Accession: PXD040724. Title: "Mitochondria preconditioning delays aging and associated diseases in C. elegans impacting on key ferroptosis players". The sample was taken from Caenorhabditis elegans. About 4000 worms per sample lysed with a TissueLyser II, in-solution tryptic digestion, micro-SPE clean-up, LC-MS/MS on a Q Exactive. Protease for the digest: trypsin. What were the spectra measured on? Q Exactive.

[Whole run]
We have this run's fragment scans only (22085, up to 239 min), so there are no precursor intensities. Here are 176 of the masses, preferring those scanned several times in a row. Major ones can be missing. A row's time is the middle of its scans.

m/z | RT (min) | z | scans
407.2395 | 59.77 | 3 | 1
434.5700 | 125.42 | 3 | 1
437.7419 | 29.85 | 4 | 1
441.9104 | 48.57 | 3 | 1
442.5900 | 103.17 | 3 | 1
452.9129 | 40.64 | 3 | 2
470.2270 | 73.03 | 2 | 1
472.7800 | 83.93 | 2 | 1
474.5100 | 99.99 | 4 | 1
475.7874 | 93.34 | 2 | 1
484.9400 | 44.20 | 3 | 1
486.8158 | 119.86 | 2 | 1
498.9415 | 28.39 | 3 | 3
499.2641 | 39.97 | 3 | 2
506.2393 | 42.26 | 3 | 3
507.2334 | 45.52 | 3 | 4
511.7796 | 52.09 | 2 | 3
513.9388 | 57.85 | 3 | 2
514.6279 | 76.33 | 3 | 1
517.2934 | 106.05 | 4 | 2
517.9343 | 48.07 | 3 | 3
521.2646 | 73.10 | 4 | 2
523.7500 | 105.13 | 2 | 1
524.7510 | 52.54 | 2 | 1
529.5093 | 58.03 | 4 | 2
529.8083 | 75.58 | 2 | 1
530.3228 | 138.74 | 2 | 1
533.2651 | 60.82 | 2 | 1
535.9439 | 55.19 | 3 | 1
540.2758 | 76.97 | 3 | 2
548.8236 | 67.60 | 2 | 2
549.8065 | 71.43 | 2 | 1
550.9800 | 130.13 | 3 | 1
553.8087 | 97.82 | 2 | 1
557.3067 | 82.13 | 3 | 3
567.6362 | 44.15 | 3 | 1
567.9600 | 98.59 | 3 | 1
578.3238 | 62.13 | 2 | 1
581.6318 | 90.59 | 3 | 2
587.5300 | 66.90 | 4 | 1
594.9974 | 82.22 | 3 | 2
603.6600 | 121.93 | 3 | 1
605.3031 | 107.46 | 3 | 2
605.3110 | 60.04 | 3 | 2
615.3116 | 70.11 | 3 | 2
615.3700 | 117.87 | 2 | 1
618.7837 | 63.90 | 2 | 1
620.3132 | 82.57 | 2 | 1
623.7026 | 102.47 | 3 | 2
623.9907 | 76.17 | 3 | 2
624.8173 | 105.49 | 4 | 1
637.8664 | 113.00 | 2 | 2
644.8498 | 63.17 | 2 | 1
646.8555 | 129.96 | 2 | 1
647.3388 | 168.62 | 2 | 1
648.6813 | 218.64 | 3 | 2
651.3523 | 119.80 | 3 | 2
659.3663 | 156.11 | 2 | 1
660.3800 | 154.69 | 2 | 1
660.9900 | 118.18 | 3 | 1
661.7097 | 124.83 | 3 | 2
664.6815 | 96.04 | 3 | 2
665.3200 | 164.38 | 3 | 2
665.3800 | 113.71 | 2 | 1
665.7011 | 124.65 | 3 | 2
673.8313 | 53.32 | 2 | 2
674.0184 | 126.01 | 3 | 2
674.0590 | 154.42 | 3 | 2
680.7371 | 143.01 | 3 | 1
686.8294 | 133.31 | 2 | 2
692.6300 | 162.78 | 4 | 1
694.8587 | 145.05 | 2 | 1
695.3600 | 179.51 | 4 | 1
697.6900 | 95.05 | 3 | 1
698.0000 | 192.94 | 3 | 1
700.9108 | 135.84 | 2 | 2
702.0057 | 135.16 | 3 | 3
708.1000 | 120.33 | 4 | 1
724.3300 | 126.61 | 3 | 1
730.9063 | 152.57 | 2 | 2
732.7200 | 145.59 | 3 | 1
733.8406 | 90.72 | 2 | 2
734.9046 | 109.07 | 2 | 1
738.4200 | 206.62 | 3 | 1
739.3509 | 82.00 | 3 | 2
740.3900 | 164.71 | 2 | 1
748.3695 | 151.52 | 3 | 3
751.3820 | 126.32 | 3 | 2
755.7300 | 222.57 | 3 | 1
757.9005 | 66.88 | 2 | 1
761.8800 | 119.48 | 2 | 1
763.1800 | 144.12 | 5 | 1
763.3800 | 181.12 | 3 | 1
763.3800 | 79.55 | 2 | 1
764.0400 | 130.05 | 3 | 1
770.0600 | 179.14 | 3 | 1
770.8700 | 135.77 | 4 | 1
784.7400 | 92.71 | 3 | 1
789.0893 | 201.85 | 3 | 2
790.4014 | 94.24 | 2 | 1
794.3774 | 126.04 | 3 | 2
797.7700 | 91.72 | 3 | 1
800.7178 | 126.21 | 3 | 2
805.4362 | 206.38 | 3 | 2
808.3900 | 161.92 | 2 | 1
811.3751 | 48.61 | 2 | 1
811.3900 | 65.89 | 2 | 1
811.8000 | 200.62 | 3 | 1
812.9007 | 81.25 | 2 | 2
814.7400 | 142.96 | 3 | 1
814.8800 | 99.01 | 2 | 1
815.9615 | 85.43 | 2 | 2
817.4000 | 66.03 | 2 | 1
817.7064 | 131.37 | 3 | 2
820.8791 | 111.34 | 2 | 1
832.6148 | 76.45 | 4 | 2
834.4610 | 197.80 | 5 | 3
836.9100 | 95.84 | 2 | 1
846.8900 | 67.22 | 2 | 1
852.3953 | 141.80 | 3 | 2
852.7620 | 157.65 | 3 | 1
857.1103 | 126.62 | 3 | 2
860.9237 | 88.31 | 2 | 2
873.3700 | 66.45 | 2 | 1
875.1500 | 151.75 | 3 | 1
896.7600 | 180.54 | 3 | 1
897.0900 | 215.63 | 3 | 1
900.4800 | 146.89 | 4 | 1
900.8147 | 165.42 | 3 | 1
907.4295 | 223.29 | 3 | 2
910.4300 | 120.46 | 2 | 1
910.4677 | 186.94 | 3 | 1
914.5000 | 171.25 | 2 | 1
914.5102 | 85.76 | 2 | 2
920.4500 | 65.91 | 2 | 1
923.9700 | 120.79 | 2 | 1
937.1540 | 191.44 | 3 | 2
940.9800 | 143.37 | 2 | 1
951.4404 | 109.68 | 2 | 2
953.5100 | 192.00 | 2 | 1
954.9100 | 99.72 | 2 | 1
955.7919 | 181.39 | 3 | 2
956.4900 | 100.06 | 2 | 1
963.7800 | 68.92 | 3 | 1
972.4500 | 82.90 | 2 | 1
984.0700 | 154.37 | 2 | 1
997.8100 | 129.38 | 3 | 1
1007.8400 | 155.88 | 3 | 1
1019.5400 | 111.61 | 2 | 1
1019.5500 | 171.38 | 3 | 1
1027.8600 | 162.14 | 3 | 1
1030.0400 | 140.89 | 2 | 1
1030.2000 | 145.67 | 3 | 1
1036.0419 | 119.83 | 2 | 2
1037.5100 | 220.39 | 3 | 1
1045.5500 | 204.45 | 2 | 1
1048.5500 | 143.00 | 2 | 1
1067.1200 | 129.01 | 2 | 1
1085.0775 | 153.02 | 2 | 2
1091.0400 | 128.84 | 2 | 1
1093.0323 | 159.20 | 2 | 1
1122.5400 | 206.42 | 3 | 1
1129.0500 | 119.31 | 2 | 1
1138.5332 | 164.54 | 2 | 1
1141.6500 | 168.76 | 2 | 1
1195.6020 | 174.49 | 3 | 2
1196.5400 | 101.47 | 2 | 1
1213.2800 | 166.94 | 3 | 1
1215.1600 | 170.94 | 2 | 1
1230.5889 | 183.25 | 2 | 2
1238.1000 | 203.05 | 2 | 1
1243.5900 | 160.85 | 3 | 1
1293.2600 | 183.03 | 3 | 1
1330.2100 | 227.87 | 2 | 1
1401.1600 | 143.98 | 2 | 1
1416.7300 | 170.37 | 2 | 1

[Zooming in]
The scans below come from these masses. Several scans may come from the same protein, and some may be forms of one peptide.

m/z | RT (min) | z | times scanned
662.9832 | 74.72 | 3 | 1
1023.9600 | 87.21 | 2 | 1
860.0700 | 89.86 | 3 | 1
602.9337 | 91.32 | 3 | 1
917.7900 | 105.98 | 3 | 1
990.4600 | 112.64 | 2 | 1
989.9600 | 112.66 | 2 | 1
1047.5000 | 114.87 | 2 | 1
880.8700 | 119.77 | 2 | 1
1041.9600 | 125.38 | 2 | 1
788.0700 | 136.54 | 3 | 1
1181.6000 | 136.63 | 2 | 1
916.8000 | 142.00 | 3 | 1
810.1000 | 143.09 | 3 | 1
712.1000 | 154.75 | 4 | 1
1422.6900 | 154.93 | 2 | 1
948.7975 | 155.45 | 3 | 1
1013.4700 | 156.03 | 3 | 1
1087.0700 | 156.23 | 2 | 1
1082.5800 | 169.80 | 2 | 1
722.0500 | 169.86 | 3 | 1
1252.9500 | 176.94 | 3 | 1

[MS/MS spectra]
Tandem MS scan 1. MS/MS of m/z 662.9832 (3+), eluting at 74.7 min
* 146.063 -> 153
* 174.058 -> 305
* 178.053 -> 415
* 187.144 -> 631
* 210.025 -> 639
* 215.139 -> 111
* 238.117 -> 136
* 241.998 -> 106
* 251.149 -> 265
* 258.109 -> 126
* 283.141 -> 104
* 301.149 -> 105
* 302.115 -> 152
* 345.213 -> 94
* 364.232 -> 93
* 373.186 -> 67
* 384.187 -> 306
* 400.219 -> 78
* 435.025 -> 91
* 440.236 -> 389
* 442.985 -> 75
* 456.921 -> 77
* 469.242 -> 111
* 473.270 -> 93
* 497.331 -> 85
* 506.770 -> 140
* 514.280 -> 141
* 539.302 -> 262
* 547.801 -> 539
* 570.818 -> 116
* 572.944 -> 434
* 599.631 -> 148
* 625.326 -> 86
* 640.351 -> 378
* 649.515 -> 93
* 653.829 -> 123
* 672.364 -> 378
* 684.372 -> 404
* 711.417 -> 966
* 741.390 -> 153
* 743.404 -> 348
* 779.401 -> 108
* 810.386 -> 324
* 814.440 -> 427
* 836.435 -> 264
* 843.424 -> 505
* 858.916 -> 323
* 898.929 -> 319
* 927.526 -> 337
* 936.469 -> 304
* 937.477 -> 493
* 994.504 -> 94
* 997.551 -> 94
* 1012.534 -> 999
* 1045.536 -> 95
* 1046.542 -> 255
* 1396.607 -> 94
Identified fragments: {"440.236": "y4+", "539.302": "y5+", "640.351": "y6+", "1012.534": "y9+", "506.770": "y9++", "570.818": "y10++", "843.424": "y15++", "174.058": "b1+", "302.115": "b2+", "898.929": "y16-NH3++", "146.063": "a1+", "373.186": "internal PFQ"}
Plausible peptides:
* (ac)-MQEDDSVKPFQTVGAHR	fairly confident, 90%
Another precursor seems to contribute: ATQVLAGVEVSPR/2 at m/z 663.87, with b3+ 301.149, b4+ 400.219, y7+ 743.404, y8+ 814.440, y9+ 927.526

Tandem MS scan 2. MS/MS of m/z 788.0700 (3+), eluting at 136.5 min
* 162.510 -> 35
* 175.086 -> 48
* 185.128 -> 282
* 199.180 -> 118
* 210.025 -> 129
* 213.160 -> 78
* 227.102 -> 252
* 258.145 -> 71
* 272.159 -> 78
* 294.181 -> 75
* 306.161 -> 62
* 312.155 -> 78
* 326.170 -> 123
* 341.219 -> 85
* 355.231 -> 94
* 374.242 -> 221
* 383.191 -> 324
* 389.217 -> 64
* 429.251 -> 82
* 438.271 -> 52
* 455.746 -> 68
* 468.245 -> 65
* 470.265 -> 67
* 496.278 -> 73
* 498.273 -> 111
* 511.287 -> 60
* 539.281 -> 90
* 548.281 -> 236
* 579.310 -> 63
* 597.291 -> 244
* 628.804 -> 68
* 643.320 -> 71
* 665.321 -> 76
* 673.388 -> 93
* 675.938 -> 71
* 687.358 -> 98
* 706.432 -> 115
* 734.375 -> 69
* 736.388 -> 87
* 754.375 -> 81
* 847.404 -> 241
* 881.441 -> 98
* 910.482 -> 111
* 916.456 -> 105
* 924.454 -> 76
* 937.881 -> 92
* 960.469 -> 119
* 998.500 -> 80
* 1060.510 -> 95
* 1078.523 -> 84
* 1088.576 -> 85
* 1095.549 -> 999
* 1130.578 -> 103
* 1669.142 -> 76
Identified fragments: {"294.181": "y2+", "498.273": "y4+", "998.500": "y9+", "1095.549": "y10+", "548.281": "y10++", "185.128": "b2+", "910.482": "b9+", "1078.523": "y10-NH3+", "539.281": "y10-H2O++", "916.456": "y18-NH3++", "383.191": "b4-H2O+", "496.278": "b5-H2O+", "326.170": "internal PEV", "468.245": "internal PEVAA"}
Plausible peptides:
* ALESIPEVAAASQPTENGVGFFK	fairly confident, 90%

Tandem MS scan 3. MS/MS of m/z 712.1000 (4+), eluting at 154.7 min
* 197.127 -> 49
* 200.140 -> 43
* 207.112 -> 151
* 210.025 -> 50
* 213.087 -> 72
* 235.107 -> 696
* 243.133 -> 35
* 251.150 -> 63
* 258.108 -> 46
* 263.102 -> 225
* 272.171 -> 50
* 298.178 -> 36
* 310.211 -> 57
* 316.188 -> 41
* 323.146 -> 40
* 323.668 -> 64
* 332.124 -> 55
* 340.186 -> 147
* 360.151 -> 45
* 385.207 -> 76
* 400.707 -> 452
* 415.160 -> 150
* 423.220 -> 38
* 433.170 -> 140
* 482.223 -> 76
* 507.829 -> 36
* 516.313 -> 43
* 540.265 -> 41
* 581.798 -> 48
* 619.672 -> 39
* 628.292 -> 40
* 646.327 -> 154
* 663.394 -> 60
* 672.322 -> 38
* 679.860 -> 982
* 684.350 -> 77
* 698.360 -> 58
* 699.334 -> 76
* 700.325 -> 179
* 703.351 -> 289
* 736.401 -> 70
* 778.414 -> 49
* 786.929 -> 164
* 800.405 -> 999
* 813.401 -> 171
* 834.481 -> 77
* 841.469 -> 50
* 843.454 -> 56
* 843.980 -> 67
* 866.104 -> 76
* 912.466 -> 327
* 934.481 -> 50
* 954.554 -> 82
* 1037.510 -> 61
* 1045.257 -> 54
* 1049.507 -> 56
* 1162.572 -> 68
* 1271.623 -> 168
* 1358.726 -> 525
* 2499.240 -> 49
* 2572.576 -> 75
Identified fragments: {"272.171": "y2+", "646.327": "y5+", "323.668": "y5++", "703.351": "y6+", "800.405": "y7+", "400.707": "y7++", "235.107": "b2+", "700.325": "b6+", "813.401": "b7+", "912.466": "b8+", "1271.623": "b11+", "207.112": "a2+", "672.322": "a6+", "197.127": "internal VP", "213.087": "internal PD", "243.133": "internal LE", "251.150": "internal HI", "263.102": "internal DF", "310.211": "internal IVP", "340.186": "internal PLE", "540.265": "internal PLEAE", "699.334": "internal PDFPLE"}
Plausible peptides:
* AYWAAHIVPDFPLEAESFPGPNYPR as its M+1 isotope	fairly confident, 90%

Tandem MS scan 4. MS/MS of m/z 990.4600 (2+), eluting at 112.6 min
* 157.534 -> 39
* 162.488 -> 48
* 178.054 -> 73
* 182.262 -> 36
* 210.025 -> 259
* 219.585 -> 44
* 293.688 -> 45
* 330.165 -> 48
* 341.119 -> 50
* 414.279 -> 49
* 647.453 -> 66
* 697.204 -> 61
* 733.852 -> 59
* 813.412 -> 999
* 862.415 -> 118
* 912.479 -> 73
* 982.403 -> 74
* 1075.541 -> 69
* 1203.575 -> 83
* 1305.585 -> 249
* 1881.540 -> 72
Identified fragments: {"813.412": "y7+", "912.479": "y8+", "1075.541": "y9+", "1305.585": "y11+", "330.165": "b3+"}
Plausible peptides:
* LSEMNVDDYVPSPEEVR as its M+1 isotope	fairly confident, 85%

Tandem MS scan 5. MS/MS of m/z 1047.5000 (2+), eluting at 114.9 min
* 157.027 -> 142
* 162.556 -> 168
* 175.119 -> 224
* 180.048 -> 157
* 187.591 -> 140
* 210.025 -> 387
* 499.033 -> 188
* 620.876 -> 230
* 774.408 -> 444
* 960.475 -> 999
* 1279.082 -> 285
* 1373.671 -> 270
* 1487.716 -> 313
Identified fragments: {"175.119": "y1+", "774.408": "y7+", "960.475": "y9+", "1373.671": "y12+", "1487.716": "y13+"}
Plausible peptides:
* STISSMNWNLADGNTEVVR	fairly confident, 90%

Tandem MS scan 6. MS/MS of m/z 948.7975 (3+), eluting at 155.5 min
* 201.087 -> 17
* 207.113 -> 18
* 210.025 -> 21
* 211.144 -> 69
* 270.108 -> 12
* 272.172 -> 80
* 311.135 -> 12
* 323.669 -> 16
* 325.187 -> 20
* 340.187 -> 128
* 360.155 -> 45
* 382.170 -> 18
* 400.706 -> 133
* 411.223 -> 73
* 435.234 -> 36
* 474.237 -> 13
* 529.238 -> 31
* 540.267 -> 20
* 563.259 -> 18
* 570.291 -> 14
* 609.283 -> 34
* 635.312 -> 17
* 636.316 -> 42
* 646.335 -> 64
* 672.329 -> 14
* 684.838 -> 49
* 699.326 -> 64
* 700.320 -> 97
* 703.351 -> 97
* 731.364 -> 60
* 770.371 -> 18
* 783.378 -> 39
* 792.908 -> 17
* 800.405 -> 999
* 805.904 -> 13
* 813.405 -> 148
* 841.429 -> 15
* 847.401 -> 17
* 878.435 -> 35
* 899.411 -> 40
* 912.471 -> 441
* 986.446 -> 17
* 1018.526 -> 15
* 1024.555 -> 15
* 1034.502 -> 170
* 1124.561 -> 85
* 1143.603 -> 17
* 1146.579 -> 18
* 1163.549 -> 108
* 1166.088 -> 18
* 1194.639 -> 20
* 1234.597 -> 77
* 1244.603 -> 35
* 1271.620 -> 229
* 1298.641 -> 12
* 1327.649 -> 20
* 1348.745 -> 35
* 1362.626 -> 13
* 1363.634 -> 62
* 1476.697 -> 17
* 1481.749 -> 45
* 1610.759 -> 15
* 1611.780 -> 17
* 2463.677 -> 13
Identified fragments: {"272.172": "y2+", "435.234": "y3+", "646.335": "y5+", "323.669": "y5++", "703.351": "y6+", "800.405": "y7+", "400.706": "y7++", "474.237": "y8++", "1034.502": "y9+", "1163.549": "y10+", "1234.597": "y11+", "1363.634": "y12+", "1476.697": "y13+", "563.259": "b5+", "700.320": "b6+", "813.405": "b7+", "912.471": "b8+", "1124.561": "b10+", "1271.620": "b11+", "636.316": "b11++", "684.838": "b12++", "1481.749": "b13+", "805.904": "b14++", "841.429": "b15++", "783.378": "y7-NH3+", "609.283": "y11-NH3++", "207.113": "a2+", "672.329": "a6+", "201.087": "internal EA", "211.144": "internal PL", "340.187": "internal PLE", "360.155": "internal PDF", "411.223": "internal PLEA", "529.238": "internal PGPNY", "540.267": "internal PLEAE", "570.291": "internal PDFPL"}
Plausible peptides:
* AYWAAHIVPDFPLEAESFPGPNYPR	confident, 99%

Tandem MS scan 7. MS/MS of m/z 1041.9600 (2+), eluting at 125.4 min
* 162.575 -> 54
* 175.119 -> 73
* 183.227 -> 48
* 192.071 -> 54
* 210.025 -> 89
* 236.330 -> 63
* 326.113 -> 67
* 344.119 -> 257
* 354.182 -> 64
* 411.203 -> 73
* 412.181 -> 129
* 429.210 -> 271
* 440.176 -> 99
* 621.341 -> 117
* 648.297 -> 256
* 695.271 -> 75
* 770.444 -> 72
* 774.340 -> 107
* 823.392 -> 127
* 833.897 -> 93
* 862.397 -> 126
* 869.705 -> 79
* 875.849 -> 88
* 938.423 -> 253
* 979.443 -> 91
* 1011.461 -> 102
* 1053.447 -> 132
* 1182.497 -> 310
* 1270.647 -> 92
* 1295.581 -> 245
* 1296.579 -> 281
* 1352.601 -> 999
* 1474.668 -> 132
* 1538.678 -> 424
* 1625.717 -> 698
Identified fragments: no ion series assigned
Plausible peptides: not identified

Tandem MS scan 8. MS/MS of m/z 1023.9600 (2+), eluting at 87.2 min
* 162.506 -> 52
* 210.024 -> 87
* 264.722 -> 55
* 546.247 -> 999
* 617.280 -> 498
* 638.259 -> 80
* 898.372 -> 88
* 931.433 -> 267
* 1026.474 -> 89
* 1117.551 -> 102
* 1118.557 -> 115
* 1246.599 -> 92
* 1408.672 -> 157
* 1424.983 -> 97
Identified fragments: {"546.247": "y4+", "617.280": "y5+", "931.433": "y8+", "1117.551": "y10+", "1408.672": "y12+", "638.259": "b6+", "1118.557": "y10+ M+1"}
Plausible peptides:
* SGFSMQYQSVNTVAPC(cam)NR as its M+1 isotope	fairly confident, 90%

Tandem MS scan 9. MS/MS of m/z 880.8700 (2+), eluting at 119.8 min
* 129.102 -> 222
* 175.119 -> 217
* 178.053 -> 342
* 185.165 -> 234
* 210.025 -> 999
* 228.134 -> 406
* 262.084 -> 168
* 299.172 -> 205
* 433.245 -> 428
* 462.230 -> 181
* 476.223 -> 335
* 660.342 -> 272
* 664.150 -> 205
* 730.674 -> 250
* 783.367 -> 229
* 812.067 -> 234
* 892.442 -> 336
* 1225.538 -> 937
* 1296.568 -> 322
Identified fragments: {"175.119": "y1+", "476.223": "y3+", "660.342": "y5+", "892.442": "y7+", "1225.538": "y10+", "1296.568": "y11+"}
Plausible peptides:
* MATC(cam)ASDMTMAIWDR as its M+1 isotope	fairly confident, 90%

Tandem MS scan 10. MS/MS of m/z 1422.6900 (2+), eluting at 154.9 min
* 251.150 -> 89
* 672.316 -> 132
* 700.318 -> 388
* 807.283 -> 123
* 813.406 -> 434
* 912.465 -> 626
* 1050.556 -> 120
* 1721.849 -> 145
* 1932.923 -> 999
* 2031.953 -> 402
Same neutral mass as scan 6, in a different charge state. Recurring here: that scan's b6+, b7+ and b8+.
Identified fragments: {"1932.923": "y17+", "2031.953": "y18+", "700.318": "b6+", "813.406": "b7+", "912.465": "b8+", "251.150": "internal HI"}
Plausible peptides:
* AYWAAHIVPDFPLEAESFPGPNYPR	tentative, 60%

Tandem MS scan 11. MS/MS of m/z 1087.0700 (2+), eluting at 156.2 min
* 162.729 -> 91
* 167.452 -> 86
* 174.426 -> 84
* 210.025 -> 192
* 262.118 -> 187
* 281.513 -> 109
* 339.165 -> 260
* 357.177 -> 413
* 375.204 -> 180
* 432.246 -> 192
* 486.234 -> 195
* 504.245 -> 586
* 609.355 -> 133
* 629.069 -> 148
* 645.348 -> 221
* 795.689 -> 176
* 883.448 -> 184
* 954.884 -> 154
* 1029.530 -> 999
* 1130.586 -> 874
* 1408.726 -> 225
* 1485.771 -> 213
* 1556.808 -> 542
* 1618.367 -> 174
Identified fragments: {"432.246": "y4+", "1029.530": "y9+", "1130.586": "y10+", "1485.771": "y13+", "1556.808": "y14+", "357.177": "b3+", "504.245": "b4+", "339.165": "b3-H2O+", "486.234": "b4-H2O+", "262.118": "internal NF", "375.204": "internal INF"}
Plausible peptides:
* EINFIANQLTPTWNVGLDK	fairly confident, 90%

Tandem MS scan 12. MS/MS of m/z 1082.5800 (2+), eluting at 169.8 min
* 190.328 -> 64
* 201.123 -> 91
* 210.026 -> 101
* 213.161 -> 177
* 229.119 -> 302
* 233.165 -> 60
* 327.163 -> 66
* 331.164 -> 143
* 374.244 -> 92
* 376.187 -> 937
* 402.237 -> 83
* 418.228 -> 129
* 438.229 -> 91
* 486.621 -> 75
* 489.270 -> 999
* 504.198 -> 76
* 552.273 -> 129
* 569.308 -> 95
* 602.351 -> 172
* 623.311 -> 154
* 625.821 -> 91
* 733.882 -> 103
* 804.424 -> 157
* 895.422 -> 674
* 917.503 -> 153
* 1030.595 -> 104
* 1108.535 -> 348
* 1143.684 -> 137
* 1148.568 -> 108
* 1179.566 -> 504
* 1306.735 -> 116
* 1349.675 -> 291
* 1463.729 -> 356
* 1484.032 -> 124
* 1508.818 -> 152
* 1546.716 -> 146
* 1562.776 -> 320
Identified fragments: {"438.229": "y3+", "552.273": "y4+", "623.311": "y5+", "895.422": "y8+", "1108.535": "y10+", "1179.566": "y11+", "1349.675": "y13+", "1463.729": "y14+", "1562.776": "y15+", "229.119": "b2+", "376.187": "b3+", "489.270": "b4+", "602.351": "b5+", "201.123": "a2+", "374.244": "internal IFL"}
Plausible peptides:
* DIFLIVNGLANVGSQANYQK	confident, 99%
Another precursor seems to contribute: VLITGSSSGGYLILSC(cam)LISPK/2 at m/z 1083.10, with b2+ 213.161, y7+ 804.424, y8+ 917.503, y9+ 1030.595, y11+ 1306.735

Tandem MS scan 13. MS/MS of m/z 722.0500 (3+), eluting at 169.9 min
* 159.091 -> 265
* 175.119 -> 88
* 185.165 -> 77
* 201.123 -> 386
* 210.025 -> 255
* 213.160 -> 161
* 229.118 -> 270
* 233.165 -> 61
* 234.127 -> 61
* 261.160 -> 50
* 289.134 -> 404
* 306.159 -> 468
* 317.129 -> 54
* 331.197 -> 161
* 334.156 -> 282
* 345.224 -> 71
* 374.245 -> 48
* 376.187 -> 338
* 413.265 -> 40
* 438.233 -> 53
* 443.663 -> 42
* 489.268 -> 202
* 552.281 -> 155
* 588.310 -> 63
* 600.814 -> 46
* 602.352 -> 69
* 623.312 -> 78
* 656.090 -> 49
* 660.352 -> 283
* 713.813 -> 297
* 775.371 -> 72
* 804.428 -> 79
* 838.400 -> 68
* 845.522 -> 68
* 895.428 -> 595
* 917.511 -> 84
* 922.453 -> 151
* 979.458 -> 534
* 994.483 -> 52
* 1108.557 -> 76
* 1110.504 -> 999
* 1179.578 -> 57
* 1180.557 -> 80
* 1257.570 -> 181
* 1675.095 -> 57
Same neutral mass as scan 12, at another charge and at about the same time. Shared peaks include that scan's b4+, b5+, y3+, y4+, y5+, y8+, y10+ and y11+.
Identified fragments: {"438.233": "y3+", "552.281": "y4+", "623.312": "y5+", "838.400": "y7+", "895.428": "y8+", "994.483": "y9+", "1108.557": "y10+", "1179.578": "y11+", "229.118": "b2+", "376.187": "b3+", "489.268": "b4+", "602.352": "b5+", "201.123": "a2+", "374.245": "internal IFL"}
Plausible peptides:
* DIFLIVNGLANVGSQANYQK	confident, 99%
Another precursor seems to contribute: WFMGFDWEGLR/2 at m/z 722.33, with y1+ 175.119, b2+ 334.156, y3+ 345.224, y6+ 775.371, y8+ 979.458, y9+ 1110.504, y10+ 1257.570

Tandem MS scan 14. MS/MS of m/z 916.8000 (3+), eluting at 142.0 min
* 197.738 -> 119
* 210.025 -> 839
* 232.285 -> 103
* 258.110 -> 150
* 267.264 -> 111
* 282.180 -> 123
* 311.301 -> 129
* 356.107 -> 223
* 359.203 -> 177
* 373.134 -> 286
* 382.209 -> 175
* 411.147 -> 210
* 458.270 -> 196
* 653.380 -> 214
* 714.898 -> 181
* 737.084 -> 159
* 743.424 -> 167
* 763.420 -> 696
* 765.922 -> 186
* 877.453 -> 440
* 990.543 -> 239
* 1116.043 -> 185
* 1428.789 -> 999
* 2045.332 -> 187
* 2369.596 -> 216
Identified fragments: {"359.203": "y3+", "458.270": "y4+", "763.420": "y7+", "382.209": "y7++", "877.453": "y8+", "990.543": "y9+", "1428.789": "y13+", "714.898": "y13++", "258.110": "b2+", "373.134": "b3+", "356.107": "b3-NH3+"}
Plausible peptides:
* QEDMPFTAEGLTPDIIINPHAVPSR	fairly confident, 90%

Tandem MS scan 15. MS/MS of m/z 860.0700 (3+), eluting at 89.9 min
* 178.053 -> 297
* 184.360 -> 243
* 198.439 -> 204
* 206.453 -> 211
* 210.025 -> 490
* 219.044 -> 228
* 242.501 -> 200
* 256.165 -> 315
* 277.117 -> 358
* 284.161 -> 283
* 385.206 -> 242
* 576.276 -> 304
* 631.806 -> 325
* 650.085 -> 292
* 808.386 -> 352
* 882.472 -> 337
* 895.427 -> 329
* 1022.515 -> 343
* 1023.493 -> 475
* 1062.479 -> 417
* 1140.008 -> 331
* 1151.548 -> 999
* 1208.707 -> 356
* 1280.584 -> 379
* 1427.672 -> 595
Identified fragments: {"1022.515": "y8+", "1280.584": "y10+", "284.161": "b3+", "385.206": "b4+", "808.386": "b8+", "895.427": "b9+", "1023.493": "b10+", "1151.548": "b11+", "576.276": "b11++", "1427.672": "b13+", "631.806": "y10-H2O++", "256.165": "a3+", "277.117": "internal FE"}
Plausible peptides:
* (ac)-AGITAHSQSQQFEEDEFNEIKK	fairly confident, 90%

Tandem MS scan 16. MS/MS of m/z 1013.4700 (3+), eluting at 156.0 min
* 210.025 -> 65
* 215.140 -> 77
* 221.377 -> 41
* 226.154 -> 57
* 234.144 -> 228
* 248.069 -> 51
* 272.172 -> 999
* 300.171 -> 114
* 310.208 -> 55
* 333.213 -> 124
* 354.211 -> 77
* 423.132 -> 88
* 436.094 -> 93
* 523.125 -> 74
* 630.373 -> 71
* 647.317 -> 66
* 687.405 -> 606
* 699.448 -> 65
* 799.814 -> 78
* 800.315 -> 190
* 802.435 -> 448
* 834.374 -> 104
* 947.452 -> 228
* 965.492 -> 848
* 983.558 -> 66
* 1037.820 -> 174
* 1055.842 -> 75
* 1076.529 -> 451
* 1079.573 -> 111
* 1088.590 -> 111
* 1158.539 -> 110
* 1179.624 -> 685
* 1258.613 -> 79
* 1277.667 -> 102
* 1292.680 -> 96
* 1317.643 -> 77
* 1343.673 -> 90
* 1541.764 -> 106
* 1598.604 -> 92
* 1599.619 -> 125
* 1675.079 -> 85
Identified fragments: {"234.144": "y2+", "333.213": "y3+", "630.373": "y6+", "687.405": "y7+", "802.435": "y8+", "965.492": "y9+", "1179.624": "y11+", "834.374": "b7+", "947.452": "b8+", "1598.604": "b13+", "799.814": "b13++", "215.140": "internal IT", "248.069": "internal SC(cam)", "423.132": "internal C(cam)DF", "436.094": "internal C(cam)C(cam)D", "523.125": "internal SC(cam)C(cam)D", "800.315": "b13++ M+1", "1599.619": "b13+ M+1"}
Plausible peptides:
* ISFSHFDLESC(cam)C(cam)DFITIYDGPTVVSK as its M+1 isotope	fairly confident, 90%

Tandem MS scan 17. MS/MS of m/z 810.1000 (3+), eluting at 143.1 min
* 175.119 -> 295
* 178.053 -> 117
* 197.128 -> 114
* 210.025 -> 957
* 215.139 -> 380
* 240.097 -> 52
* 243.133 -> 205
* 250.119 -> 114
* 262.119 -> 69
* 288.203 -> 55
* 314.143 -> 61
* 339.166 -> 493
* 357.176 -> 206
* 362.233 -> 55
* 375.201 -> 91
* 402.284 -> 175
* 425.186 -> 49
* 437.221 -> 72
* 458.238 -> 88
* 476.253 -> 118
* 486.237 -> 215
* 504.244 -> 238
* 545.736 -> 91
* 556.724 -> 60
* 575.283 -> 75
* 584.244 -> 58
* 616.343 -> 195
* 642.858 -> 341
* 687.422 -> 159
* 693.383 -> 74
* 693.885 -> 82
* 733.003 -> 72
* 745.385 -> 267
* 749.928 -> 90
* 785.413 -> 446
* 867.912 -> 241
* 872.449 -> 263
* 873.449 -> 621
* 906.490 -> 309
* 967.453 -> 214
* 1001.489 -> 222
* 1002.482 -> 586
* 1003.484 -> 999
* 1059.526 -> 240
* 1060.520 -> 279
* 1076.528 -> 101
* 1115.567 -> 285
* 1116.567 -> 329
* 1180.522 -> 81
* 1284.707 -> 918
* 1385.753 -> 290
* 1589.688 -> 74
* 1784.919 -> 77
Against scan 11, the neutral mass is about 255.15 Da heavier. The peaks in common include that scan's b3+ and b4+. Shifted by that mass: that scan's y9+ to 1284.707 (y11+ here), y10+ to 1385.753 (y12+ here).
Identified fragments: {"175.119": "y1+", "402.284": "y3+", "687.422": "y6+", "1284.707": "y11+", "642.858": "y11++", "1385.753": "y12+", "693.383": "y12++", "749.928": "y13++", "906.490": "y16++", "243.133": "b2+", "357.176": "b3+", "504.244": "b4+", "339.166": "b3-H2O+", "486.237": "b4-H2O+", "215.139": "a2+", "476.253": "a4+", "375.201": "internal INF", "693.885": "y12++ M+1"}
Plausible peptides:
* EINFIANQLTPTWNVGLDKVR	confident, 99%

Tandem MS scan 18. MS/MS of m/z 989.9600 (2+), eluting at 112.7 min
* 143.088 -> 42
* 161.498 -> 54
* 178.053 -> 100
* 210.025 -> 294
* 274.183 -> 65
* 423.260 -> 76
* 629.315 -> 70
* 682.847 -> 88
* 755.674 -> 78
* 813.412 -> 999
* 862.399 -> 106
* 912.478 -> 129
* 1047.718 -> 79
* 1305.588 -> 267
Identified fragments: {"274.183": "y2+", "629.315": "y5+", "813.412": "y7+", "912.478": "y8+", "1305.588": "y11+"}
Plausible peptides:
* LSEMNVDDYVPSPEEVR	fairly confident, 90%

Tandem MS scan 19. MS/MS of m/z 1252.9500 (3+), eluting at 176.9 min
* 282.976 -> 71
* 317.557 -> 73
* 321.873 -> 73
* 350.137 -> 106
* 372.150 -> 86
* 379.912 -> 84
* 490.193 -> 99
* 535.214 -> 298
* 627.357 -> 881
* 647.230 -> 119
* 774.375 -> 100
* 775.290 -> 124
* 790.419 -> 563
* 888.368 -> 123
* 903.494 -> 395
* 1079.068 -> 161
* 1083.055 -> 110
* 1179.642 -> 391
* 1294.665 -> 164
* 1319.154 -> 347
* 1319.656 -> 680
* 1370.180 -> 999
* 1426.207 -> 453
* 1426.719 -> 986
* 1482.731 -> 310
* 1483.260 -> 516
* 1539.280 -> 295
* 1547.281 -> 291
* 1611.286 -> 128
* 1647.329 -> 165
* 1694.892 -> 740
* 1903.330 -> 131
Identified fragments: {"627.357": "y5+", "790.419": "y6+", "903.494": "y7+", "1179.642": "y9+", "1294.665": "y10+", "1694.892": "y14+", "1319.154": "y23++", "1426.207": "y25++", "1611.286": "y28++", "350.137": "b3+", "535.214": "b5+", "647.230": "b6-NH3+", "775.290": "b7-NH3+", "888.368": "b8-NH3+", "1319.656": "y23++ M+1", "1426.719": "y25++ M+1"}
Plausible peptides:
* AYDNAEQLLTGDFYSGTSKPGFVDYLLYPNIQR as its M+1 isotope	tentative, 50%
* AYDNAEQ(deam)LLTGDFYSGTSKPGFVDYLLYPNIQR	tentative, 40%
Deamidation and a 13C precursor both add about 1 Da.

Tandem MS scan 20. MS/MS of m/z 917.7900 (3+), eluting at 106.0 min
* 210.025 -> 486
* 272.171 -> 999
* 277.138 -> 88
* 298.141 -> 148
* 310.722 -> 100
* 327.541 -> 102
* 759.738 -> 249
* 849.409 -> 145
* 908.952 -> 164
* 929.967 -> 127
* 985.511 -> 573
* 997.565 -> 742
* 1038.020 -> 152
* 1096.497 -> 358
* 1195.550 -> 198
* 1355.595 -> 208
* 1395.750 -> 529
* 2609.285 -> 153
Identified fragments: {"997.565": "y10+", "1395.750": "y14+", "1096.497": "b9+", "1355.595": "b11+", "298.141": "internal PAE"}
Plausible peptides:
* QLHNTQWGMVC(cam)PAETPEGQAVGLVK as its M+1 isotope	tentative, 60%

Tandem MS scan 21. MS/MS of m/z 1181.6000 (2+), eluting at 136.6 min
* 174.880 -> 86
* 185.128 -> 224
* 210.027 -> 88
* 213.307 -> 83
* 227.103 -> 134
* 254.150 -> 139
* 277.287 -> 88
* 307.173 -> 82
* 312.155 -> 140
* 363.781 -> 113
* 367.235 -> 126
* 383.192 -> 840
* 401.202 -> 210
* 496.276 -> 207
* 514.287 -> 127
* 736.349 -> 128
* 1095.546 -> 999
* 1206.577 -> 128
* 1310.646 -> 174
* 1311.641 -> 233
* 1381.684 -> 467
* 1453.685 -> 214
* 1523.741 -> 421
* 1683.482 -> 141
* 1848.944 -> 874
Identified fragments: {"1095.546": "y10+", "1310.646": "y12+", "1381.684": "y13+", "1523.741": "y15+", "1848.944": "y18+", "185.128": "b2+", "401.202": "b4+", "514.287": "b5+", "1206.577": "y11-NH3+", "383.192": "b4-H2O+", "496.276": "b5-H2O+", "227.103": "internal PE", "1311.641": "y12+ M+1"}
Plausible peptides:
* ALESIPEVAAASQPTENGVGFFK	fairly confident, 90%

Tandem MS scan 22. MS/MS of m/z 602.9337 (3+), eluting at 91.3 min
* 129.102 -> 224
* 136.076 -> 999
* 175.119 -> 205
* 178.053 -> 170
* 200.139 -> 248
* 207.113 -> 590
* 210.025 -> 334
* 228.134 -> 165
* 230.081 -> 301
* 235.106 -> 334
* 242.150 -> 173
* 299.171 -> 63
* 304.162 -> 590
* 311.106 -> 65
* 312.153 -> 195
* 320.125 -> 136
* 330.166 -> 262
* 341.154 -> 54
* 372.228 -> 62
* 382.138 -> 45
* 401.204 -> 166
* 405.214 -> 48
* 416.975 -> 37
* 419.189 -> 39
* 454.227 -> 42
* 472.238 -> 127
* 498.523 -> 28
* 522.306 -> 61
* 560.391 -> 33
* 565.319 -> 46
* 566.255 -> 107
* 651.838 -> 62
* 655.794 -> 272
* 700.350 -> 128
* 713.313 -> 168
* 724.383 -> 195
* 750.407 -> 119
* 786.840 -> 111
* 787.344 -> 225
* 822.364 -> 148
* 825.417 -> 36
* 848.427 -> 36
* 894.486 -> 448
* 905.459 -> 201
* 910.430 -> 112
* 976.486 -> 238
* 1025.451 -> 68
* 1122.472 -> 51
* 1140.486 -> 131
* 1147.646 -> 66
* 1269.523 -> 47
Identified fragments: {"175.119": "y1+", "304.162": "y2+", "419.189": "y3+", "566.255": "y4+", "910.430": "y7+", "1025.451": "y8+", "1140.486": "y9+", "655.794": "y11++", "713.313": "y12++", "786.840": "y13++", "822.364": "y14++", "235.106": "b2+", "1122.472": "y9-H2O+", "207.113": "a2+", "320.125": "internal FDG", "405.214": "internal KEF", "136.076": "Imm-Y"}
Plausible peptides:
* YAFDGLDDSKEFDER	confident, 99%

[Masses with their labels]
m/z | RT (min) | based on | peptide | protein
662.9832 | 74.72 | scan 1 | (ac)-MQEDDSVKPFQTVGAHR | npp-18
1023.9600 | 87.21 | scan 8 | SGFSMQYQSVNTVAPC(cam)NR as its M+1 isotope | CUB domain-containing protein (Q21916)
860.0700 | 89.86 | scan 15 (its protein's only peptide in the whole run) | (ac)-AGITAHSQSQQFEEDEFNEIKK | coa-5 (rests on one peptide)
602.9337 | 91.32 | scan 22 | YAFDGLDDSKEFDER | CUB domain-containing protein (Q21916)
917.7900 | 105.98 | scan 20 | QLHNTQWGMVC(cam)PAETPEGQAVGLVK as its M+1 isotope (uncertain) | rpb-2, if the peptide is right
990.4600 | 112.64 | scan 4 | LSEMNVDDYVPSPEEVR as its M+1 isotope | npp-18
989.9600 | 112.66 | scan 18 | LSEMNVDDYVPSPEEVR | npp-18
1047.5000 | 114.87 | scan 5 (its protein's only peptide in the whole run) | STISSMNWNLADGNTEVVR | adr-2 (rests on one peptide)
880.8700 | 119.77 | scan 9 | MATC(cam)ASDMTMAIWDR as its M+1 isotope | npp-18
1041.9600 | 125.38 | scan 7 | unassigned | -
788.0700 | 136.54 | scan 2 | ALESIPEVAAASQPTENGVGFFK | C02D5.4
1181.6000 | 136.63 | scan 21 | ALESIPEVAAASQPTENGVGFFK | C02D5.4
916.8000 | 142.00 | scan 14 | QEDMPFTAEGLTPDIIINPHAVPSR | rpb-2
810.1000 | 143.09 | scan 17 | EINFIANQLTPTWNVGLDKVR | CUB domain-containing protein (Q21916)
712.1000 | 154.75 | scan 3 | AYWAAHIVPDFPLEAESFPGPNYPR as its M+1 isotope | C02D5.4
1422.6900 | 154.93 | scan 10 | AYWAAHIVPDFPLEAESFPGPNYPR (uncertain) | C02D5.4, if the peptide is right
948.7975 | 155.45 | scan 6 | AYWAAHIVPDFPLEAESFPGPNYPR | C02D5.4
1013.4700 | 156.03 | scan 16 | ISFSHFDLESC(cam)C(cam)DFITIYDGPTVVSK as its M+1 isotope | CUB domain-containing protein (Q21916)
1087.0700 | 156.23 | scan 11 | EINFIANQLTPTWNVGLDK | CUB domain-containing protein (Q21916)
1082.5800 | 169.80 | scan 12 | DIFLIVNGLANVGSQANYQK | CUB domain-containing protein (Q21916)
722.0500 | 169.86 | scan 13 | DIFLIVNGLANVGSQANYQK | CUB domain-containing protein (Q21916)
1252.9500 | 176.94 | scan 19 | AYDNAEQLLTGDFYSGTSKPGFVDYLLYPNIQR as its M+1 isotope (uncertain) | C02D5.4

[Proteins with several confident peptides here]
- Scans 1, 4, 9 and 18: 3 peptides of Nucleoporin SEH1 (npp-18, O45933). These scans cover residues 1-17, 32-46 and 327-343 of its 363 residues.
- Scans 2, 3, 6, 19 and 21: 3 peptides of Glutathione S-transferase omega (C02D5.4, D7SFI3). These scans cover residues 155-212 and 219-241 of its 254 residues. Scan 10 may belong here too.
- Scans 8, 11, 12, 13, 16, 17 and 22: 6 peptides of CUB domain-containing protein (CELE_R10H10.3, Q21916). These scans cover residues 82-107, 145-203 and 257-271 of its 364 residues.